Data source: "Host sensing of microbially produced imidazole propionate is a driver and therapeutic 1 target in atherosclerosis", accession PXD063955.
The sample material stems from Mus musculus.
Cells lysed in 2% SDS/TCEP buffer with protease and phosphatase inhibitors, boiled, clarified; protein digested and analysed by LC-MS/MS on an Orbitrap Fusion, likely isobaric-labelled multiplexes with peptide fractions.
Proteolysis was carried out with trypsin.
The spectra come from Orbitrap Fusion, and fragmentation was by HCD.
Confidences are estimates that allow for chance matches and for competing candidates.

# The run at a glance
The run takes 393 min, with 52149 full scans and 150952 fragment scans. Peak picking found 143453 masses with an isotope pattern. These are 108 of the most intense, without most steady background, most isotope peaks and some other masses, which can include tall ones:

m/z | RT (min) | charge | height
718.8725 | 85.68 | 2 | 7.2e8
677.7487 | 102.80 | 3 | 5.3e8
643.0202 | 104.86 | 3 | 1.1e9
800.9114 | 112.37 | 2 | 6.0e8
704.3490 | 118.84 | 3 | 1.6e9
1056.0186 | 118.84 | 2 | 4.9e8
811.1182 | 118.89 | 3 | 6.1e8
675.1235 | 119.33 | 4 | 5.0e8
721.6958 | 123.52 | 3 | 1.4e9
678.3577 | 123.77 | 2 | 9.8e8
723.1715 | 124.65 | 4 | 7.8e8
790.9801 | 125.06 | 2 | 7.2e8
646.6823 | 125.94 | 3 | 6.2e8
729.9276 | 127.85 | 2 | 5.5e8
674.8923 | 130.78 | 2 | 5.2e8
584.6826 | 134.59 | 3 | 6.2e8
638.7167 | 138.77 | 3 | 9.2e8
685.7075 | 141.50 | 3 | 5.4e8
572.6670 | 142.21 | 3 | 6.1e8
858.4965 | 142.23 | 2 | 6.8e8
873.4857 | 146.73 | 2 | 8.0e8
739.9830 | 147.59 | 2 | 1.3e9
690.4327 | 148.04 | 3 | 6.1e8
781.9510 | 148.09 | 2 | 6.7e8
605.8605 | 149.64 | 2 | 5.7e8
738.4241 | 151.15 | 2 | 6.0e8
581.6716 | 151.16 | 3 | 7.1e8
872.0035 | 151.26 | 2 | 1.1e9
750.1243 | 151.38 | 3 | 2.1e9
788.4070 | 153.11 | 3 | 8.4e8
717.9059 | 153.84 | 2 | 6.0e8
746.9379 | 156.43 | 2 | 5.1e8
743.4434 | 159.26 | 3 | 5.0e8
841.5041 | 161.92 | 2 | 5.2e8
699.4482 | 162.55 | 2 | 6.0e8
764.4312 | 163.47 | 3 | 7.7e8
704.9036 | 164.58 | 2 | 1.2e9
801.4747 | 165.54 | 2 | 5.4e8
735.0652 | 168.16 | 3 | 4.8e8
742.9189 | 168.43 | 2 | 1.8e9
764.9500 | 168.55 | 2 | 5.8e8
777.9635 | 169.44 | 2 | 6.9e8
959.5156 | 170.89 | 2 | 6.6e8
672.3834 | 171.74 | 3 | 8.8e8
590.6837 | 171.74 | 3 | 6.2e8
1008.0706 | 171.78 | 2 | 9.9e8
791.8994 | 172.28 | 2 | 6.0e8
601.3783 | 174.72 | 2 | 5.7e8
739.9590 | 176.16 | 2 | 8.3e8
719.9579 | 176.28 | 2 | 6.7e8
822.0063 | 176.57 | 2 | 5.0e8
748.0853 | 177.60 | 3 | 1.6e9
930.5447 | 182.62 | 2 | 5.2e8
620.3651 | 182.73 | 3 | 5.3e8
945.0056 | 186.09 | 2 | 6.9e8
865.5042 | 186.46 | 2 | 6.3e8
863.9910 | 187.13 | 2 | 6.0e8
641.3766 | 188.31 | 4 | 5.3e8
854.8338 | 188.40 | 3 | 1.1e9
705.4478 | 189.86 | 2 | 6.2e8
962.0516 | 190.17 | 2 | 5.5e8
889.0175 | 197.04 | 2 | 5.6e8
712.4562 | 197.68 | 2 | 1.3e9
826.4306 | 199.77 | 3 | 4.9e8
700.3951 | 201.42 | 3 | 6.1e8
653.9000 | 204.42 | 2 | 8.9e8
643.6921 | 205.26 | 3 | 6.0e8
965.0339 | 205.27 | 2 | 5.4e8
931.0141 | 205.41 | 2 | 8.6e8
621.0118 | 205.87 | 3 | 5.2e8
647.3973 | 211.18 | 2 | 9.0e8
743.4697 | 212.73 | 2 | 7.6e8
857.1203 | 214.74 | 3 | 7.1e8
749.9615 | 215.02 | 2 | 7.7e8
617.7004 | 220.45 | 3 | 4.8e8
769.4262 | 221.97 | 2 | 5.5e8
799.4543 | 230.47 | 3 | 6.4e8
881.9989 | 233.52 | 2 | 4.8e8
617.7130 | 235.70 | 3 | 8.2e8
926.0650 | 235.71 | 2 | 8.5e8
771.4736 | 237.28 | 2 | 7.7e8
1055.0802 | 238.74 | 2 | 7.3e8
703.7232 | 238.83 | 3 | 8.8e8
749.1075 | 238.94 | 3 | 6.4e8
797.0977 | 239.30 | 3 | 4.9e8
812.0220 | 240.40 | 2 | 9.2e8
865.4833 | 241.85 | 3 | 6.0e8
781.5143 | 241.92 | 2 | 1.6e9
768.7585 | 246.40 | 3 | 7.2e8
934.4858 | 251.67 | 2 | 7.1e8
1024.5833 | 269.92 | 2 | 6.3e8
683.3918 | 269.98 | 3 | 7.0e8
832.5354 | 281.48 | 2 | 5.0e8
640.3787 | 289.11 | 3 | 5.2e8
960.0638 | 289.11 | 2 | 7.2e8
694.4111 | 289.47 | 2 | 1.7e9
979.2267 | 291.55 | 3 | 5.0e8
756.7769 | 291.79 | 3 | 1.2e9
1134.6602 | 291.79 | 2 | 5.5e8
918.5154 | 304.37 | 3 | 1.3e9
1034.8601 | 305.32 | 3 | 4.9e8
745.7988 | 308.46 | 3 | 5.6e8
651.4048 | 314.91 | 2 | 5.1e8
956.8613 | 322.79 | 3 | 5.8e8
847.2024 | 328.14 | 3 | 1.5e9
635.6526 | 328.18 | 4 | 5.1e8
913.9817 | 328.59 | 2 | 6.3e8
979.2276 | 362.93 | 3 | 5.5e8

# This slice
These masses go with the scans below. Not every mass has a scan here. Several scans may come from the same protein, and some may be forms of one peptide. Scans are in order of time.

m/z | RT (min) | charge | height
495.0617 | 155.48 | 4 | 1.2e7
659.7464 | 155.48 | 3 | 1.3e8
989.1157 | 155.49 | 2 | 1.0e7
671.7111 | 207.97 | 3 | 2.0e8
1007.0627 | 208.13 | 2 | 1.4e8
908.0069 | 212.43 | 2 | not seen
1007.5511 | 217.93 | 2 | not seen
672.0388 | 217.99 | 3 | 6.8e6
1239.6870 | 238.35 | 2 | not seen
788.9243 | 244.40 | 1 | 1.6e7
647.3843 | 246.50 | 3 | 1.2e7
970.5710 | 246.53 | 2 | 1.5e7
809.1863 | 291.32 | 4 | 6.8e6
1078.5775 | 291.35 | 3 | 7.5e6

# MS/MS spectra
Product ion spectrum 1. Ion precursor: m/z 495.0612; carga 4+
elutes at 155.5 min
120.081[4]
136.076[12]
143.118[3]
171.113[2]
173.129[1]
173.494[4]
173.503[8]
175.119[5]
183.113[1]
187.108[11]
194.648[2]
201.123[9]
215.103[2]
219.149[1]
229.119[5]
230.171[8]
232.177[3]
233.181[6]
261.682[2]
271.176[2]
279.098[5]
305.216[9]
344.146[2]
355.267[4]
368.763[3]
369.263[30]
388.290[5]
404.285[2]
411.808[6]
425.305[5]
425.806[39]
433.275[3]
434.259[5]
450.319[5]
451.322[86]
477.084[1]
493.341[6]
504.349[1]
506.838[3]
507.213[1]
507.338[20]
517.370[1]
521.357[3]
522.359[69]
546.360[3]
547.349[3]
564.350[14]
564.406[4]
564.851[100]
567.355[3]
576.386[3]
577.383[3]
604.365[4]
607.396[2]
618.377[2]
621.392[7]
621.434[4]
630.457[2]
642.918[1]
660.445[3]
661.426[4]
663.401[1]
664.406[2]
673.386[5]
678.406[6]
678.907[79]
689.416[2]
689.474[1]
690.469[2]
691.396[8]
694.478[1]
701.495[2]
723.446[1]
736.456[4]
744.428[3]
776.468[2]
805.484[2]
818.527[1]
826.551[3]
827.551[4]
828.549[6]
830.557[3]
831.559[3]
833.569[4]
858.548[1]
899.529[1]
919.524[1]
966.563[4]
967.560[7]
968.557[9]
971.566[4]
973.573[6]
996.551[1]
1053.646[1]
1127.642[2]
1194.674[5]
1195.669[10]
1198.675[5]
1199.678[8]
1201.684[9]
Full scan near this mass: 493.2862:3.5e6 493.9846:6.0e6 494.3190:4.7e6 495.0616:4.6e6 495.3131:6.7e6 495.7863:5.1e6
Peak annotations: {"Imm-Y": 136.08, "int(VA-CO)": 143.12, "int(VA)": 171.11, "int(DV-CO)": 187.11, "int(DI-CO)": 201.12, "int(DV)": 215.10, "int(DI)": 229.12, "y2 2+": 261.68, "int(YD)": 279.10, "intact tag": 305.22, "int(DID)": 344.15, "b1 2+": 369.26, "b2 2+": 425.81, "y1": 451.32, "y2-H2O": 504.35, "int(YDID)": 507.21, "b3 2+": 507.34, "y2": 522.36, "b4 2+": 564.85, "b5 2+": 621.39, "y3": 621.43, "b6 2+": 678.91, "y4": 736.46}
Likeliest peptide: (tmtpro)-K(tmtpro)LYDIDVAK(tmtpro) 99%
Protein: Large ribosomal subunit protein uL23 (Rpl23a, P62751)

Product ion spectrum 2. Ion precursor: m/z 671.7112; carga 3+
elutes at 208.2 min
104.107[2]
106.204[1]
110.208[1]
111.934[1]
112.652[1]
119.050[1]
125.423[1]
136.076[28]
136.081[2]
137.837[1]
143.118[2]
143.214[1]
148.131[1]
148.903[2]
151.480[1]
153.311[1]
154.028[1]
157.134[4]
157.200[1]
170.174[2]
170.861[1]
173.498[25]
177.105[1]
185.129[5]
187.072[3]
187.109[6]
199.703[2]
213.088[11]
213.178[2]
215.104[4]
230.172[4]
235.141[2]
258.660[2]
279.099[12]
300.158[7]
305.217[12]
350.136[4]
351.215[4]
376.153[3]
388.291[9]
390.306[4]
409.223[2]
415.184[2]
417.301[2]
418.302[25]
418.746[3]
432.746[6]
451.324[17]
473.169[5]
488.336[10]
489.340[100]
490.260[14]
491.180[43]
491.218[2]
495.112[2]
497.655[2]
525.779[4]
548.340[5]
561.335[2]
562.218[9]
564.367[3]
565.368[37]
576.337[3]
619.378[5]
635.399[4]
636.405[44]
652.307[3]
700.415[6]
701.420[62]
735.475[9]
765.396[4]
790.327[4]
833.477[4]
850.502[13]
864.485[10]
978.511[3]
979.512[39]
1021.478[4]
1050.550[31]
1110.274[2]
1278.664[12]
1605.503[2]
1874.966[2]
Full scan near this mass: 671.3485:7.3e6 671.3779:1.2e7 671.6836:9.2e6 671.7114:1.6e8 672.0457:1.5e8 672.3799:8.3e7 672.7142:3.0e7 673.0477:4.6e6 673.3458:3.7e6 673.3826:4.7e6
Peak annotations: {"Imm-Y": 136.08, "int(AL-CO)": 157.13, "int(AL)": 185.13, "int(DA)": 187.07, "int(DV-CO)": 187.11, "int(PD)": 213.09, "int(DV)": 215.10, "int(DY)": 279.10, "int(DAL)": 300.16, "intact tag": 305.22, "int(YDA)": 350.14, "int(PDY)": 376.15, "a1": 390.31, "int(DALD)": 415.18, "b1": 418.30, "y1": 451.32, "b2": 489.34, "int(PDYD)": 491.18, "y2-NH3": 548.34, "int(PDYDA)": 562.22, "y2": 565.37, "y3-NH3": 619.38, "y3": 636.41, "b4": 701.42, "y4": 735.48, "y5-NH3": 833.48, "y5": 850.50, "b5": 864.49, "b6": 979.51, "b7": 1050.55, "b9": 1278.66}
Likeliest peptide: (tmtpro)-LAPDYDALDVANK(tmtpro) 99%
Protein: Large ribosomal subunit protein uL23 (Rpl23a, P62751)

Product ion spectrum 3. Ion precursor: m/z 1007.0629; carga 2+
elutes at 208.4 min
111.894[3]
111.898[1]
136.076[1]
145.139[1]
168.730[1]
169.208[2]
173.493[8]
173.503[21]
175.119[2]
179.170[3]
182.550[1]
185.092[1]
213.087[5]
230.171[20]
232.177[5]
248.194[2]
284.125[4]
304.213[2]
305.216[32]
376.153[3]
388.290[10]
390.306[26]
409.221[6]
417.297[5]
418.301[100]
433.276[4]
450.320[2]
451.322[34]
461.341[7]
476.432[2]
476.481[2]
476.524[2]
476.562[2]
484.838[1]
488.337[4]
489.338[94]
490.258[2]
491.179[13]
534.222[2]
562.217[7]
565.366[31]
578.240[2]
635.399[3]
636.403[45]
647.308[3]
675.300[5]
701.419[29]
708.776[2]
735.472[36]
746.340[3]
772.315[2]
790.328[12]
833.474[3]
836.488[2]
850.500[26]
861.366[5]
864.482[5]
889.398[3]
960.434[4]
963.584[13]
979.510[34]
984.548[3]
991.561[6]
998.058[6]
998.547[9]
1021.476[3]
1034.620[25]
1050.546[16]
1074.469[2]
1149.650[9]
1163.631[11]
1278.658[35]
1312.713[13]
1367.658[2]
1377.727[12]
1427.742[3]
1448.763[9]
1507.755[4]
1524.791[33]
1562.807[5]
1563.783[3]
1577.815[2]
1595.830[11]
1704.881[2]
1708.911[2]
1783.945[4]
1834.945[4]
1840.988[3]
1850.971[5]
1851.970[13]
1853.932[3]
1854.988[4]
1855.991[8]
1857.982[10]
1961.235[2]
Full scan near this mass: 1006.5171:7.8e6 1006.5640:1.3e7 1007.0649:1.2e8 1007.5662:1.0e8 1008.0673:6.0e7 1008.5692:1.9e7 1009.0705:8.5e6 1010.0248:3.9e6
Same neutral mass as scan 2, at another charge and at about the same time. The peaks in common include scan 2's b6, b7, b9, y1, y2, y3, y4 and y5.
Peak annotations: {"Imm-Y": 136.08, "int(PD-CO)": 185.09, "int(PD)": 213.09, "int(APD)": 284.13, "intact tag": 305.22, "int(PDY)": 376.15, "a1": 390.31, "b1": 418.30, "y1": 451.32, "a2": 461.34, "b2": 489.34, "int(PDYD)": 491.18, "int(PDYDA)": 562.22, "y2": 565.37, "y3": 636.40, "int(PDYDAL)": 675.30, "b4": 701.42, "y4": 735.47, "y5-NH3": 833.47, "a5": 836.49, "y5": 850.50, "b5": 864.48, "y6": 963.58, "b6": 979.51, "prec-H2O 2+": 998.06, "prec-NH3 2+": 998.55, "y7": 1034.62, "b7": 1050.55, "y8": 1149.65, "b8": 1163.63, "b9": 1278.66, "y9": 1312.71, "b10": 1377.73, "y10": 1427.74, "b11": 1448.76, "y11-NH3": 1507.76, "y11": 1524.79, "b12": 1562.81, "y12-H2O": 1577.82, "y12": 1595.83}
Likeliest peptide: (tmtpro)-LAPDYDALDVANK(tmtpro) 99%
Protein: Large ribosomal subunit protein uL23 (Rpl23a, P62751)

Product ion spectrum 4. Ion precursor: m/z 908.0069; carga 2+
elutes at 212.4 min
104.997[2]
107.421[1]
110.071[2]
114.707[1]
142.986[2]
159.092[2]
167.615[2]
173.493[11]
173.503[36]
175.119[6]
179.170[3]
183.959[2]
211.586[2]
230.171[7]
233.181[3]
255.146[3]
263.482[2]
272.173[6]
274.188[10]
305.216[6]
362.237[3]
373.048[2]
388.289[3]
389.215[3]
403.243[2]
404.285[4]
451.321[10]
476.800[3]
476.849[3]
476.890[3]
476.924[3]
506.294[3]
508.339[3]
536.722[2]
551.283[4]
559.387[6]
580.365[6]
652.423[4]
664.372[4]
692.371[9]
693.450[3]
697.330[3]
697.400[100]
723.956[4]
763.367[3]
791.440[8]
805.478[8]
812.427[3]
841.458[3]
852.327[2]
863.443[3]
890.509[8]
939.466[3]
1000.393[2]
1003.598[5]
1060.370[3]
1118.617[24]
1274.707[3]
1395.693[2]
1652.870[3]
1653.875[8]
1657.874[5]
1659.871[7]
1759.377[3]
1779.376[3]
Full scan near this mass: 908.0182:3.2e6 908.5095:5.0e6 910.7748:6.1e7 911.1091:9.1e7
Peak annotations: {"Imm-W": 159.09, "y1": 175.12, "y2-NH3": 255.15, "y2": 272.17, "intact tag": 305.22, "b1": 362.24, "b3": 506.29, "a4": 664.37, "b4": 692.37, "y6": 697.40, "b5": 791.44, "y7": 812.43, "b6": 890.51, "b7": 1003.60, "b8": 1118.62}
Likeliest peptide: (tmtpro)-GGSWVVIDPTINPR 99%
Protein: Acetyl-CoA carboxylase 1 (Acaca, Q5SWU9)

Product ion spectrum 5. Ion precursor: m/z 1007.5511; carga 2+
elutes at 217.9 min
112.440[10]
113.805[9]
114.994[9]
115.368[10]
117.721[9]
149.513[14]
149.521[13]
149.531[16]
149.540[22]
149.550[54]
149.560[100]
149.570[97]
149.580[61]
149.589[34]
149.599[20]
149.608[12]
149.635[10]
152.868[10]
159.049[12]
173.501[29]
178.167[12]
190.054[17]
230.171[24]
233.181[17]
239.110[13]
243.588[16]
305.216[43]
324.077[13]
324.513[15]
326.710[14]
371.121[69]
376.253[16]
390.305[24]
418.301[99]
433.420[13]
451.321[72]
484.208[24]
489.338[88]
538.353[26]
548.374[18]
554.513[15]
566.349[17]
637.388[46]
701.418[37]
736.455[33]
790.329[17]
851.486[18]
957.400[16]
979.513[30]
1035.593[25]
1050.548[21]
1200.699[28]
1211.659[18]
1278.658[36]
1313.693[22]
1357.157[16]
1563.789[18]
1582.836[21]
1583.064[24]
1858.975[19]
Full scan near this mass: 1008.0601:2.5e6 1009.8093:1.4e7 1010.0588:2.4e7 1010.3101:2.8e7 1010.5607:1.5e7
Compared with scan 2, the neutral mass is about 0.98 Da heavier. The peaks in common include that scan's b1, b2, b4, b6, b7, b9 and y1. Shifted by that mass: scan 2's y2 to 566.35, y3 to 637.39, y4 to 736.46, y5 to 851.49.
Peak annotations: {"intact tag": 305.22, "a1": 390.31, "b1": 418.30, "y1": 451.32, "b2": 489.34, "y2": 566.35, "y3": 637.39, "b4": 701.42, "y4": 736.46, "y5": 851.49, "b6": 979.51, "b7": 1050.55, "b9": 1278.66, "y9": 1313.69, "b12": 1563.79}
Likeliest peptide: (tmtpro)-LAPDYDALDVAN(deam)K(tmtpro) 99%
Protein: Large ribosomal subunit protein uL23 (Rpl23a, P62751)

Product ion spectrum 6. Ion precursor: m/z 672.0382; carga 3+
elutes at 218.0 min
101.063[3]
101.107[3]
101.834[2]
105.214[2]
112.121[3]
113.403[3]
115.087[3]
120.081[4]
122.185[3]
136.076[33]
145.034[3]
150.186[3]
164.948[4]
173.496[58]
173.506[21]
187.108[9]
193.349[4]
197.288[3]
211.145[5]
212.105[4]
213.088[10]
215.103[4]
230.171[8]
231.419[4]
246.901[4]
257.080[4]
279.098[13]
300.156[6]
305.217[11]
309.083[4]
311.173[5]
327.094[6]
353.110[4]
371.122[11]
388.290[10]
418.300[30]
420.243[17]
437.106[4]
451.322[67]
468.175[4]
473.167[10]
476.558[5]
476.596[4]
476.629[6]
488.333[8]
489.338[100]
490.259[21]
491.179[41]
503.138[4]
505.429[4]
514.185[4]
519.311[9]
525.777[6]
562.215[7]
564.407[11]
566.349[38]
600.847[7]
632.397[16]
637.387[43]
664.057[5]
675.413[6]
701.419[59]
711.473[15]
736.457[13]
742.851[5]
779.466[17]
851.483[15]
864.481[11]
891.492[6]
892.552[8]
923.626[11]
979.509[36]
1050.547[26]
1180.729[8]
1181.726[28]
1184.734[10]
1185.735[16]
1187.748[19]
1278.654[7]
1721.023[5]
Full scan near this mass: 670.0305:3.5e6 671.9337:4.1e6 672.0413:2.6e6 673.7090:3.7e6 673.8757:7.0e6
Same neutral mass as scan 5, in a different charge state and at about the same time. Recurring here: scan 5's b6, b7, b9, y1, y2, y3, y4 and y5.
Peak annotations: {"Imm-Y": 136.08, "int(DV-CO)": 187.11, "int(PD)": 213.09, "int(DV)": 215.10, "int(DY)": 279.10, "int(DAL)": 300.16, "intact tag": 305.22, "b1": 418.30, "y1": 451.32, "b2": 489.34, "int(PDYD)": 491.18, "int(PDYDA)": 562.22, "y2": 566.35, "y3": 637.39, "b4": 701.42, "y4": 736.46, "y5": 851.48, "b5": 864.48, "b6": 979.51, "b7": 1050.55, "b9": 1278.65}
Likeliest peptide: (tmtpro)-LAPDYDALDVAN(deam)K(tmtpro) 99%
Protein: Large ribosomal subunit protein uL23 (Rpl23a, P62751)

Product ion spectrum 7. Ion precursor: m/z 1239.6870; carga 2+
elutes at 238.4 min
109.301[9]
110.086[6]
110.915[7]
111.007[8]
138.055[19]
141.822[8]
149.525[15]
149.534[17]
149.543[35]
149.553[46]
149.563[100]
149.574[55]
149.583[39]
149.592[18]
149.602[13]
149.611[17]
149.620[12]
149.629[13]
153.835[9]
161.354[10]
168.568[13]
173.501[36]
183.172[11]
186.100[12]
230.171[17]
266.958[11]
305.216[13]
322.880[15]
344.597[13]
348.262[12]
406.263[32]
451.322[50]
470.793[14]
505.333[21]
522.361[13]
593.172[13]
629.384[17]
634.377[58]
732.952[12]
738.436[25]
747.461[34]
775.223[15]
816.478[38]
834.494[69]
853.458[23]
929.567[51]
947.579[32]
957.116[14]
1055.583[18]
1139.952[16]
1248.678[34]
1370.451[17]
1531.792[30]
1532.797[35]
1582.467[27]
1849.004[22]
Peak annotations: {"intact tag": 305.22, "b1": 406.26, "y1": 451.32, "b2": 505.33, "y2": 522.36, "b3": 634.38, "y4": 738.44, "b4": 747.46, "b5-H2O": 816.48, "b5": 834.49, "y5": 853.46, "b6-H2O": 929.57, "b6": 947.58, "y9": 1248.68, "y12": 1531.79, "y12 iso1": 1532.80}
Likeliest peptide: (tmtpro)-TVELSIPADPANLDSEAK(tmtpro) 99%
Protein: Acetyl-CoA carboxylase 1 (Acaca, Q5SWU9)

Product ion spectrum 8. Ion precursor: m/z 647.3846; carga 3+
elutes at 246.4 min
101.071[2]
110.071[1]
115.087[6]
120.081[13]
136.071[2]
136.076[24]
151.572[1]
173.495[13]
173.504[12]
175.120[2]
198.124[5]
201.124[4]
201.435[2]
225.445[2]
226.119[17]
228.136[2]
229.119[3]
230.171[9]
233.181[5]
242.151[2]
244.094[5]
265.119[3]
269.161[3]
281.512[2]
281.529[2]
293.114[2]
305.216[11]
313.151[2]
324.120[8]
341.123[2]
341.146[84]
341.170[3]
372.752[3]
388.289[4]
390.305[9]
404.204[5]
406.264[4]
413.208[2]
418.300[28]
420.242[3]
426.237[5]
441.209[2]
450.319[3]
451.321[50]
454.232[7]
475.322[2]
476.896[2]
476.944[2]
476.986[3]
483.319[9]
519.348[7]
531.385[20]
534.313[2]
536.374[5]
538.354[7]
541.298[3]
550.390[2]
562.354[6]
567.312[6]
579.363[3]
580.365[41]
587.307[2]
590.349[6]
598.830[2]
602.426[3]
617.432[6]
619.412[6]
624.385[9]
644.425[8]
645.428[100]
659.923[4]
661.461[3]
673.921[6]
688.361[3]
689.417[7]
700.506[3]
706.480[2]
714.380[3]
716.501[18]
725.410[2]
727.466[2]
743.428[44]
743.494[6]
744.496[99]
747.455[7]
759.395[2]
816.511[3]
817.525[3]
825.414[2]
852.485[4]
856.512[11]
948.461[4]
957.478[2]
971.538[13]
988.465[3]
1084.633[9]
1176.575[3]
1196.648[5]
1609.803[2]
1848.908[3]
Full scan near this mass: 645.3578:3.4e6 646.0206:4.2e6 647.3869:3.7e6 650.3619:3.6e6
Peak annotations: {"Imm-Q": 101.07, "Imm-Y": 136.08, "int(PQ-CO)": 198.12, "int(DL-CO)": 201.12, "int(PQ)": 226.12, "int(LN)": 228.14, "int(DL)": 229.12, "int(QD)": 244.09, "int(YE-CO)": 265.12, "int(YE)": 293.11, "intact tag": 305.22, "int(PQD)": 341.15, "a1": 390.31, "b1": 418.30, "y4-NH3 2+": 420.24, "y1": 451.32, "int(PQDL)": 454.23, "b2": 531.39, "y6-H2O 2+": 541.30, "y2-H2O": 562.35, "y2": 580.37, "y7 2+": 598.83, "a3": 617.43, "b3": 645.43, "a4": 716.50, "b4-NH3": 727.47, "y3": 743.43, "b4": 744.50, "y4": 856.51, "y5": 971.54, "b7": 1084.63, "y7": 1196.65}
Likeliest peptide: (tmtpro)-ILNVPQDLYEK(tmtpro) 99%
Protein: Acetyl-CoA carboxylase 1 (Acaca, Q5SWU9)

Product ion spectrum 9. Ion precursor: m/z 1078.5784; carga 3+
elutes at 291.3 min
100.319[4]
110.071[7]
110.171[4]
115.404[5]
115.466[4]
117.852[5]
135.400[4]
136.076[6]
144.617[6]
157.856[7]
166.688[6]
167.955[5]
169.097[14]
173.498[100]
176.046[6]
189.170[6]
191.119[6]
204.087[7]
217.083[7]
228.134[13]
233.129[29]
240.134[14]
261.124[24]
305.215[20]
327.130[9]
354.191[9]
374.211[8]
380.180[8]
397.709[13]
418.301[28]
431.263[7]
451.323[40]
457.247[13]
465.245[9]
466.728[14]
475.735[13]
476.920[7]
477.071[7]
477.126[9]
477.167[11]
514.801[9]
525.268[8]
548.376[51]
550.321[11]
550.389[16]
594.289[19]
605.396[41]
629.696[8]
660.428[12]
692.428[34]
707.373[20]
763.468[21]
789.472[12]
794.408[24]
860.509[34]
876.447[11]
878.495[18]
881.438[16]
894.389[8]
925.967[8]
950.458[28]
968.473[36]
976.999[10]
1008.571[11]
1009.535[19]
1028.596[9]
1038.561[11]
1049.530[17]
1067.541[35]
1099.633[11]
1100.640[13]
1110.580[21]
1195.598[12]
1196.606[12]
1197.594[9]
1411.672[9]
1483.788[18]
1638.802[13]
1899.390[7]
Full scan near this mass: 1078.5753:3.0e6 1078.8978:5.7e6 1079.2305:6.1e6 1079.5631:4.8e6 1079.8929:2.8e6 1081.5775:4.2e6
Peak annotations: {"Imm-H": 110.07, "intact tag": 305.22, "b1": 418.30, "y1": 451.32, "y2": 550.39, "b3": 660.43, "b4": 789.47, "b5": 860.51, "b7": 1028.60, "y6": 1038.56, "b8": 1099.63, "b8 iso1": 1100.64}
Likeliest peptide: (tmtpro)-IIEEAPAAIATPAVFEHMEQC(cam)AVK(tmtpro) 90%
Protein: Acetyl-CoA carboxylase 1 (Acaca, Q5SWU9)
Further peaks fit a co-eluting peptide: (tmtpro)-C(cam)ELSSSVQTDINLPYLTMDASGPK(tmtpro) (3+), giving y2 548.38, b2 594.29, y3 605.40, y4 692.43, b3 707.37, y5 763.47, b4 794.41, y6 878.50, b5 881.44, b6 968.47, y7 1009.54, b7 1067.54, y8 1110.58, b8 1195.60, b10 1411.67, y11 1483.79, b12 1638.80

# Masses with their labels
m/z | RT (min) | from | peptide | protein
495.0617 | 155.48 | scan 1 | (tmtpro)-K(tmtpro)LYDIDVAK(tmtpro) | Rpl23a
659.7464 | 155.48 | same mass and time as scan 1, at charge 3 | (tmtpro)-K(tmtpro)LYDIDVAK(tmtpro) | Rpl23a
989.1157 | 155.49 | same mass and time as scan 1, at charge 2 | (tmtpro)-K(tmtpro)LYDIDVAK(tmtpro) | Rpl23a
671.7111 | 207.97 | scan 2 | (tmtpro)-LAPDYDALDVANK(tmtpro) | Rpl23a
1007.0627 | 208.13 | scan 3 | (tmtpro)-LAPDYDALDVANK(tmtpro) | Rpl23a
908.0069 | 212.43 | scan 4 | (tmtpro)-GGSWVVIDPTINPR | Acaca
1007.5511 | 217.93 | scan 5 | (tmtpro)-LAPDYDALDVAN(deam)K(tmtpro) | Rpl23a
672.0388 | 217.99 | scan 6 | (tmtpro)-LAPDYDALDVAN(deam)K(tmtpro) | Rpl23a
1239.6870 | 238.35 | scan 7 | (tmtpro)-TVELSIPADPANLDSEAK(tmtpro) | Acaca
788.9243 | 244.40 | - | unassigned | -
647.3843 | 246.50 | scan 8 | (tmtpro)-ILNVPQDLYEK(tmtpro) | Acaca
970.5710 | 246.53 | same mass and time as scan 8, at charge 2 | (tmtpro)-ILNVPQDLYEK(tmtpro) | Acaca
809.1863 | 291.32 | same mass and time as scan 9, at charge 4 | (tmtpro)-IIEEAPAAIATPAVFEHMEQC(cam)AVK(tmtpro) | Acaca
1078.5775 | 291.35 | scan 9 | (tmtpro)-IIEEAPAAIATPAVFEHMEQC(cam)AVK(tmtpro) | Acaca

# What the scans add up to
- Scans 1, 2, 3, 5 and 6: 2 peptides of Large ribosomal subunit protein uL23 (Rpl23a, P62751). These scans cover residues 115-123 and 140-152 of its 156 residues.
- Scans 4, 7, 8 and 9: 4 peptides of Acetyl-CoA carboxylase 1 (Acaca, Q5SWU9). These scans cover residues 277-287, 386-409, 1991-2008 and 2089-2102 of its 2345 residues.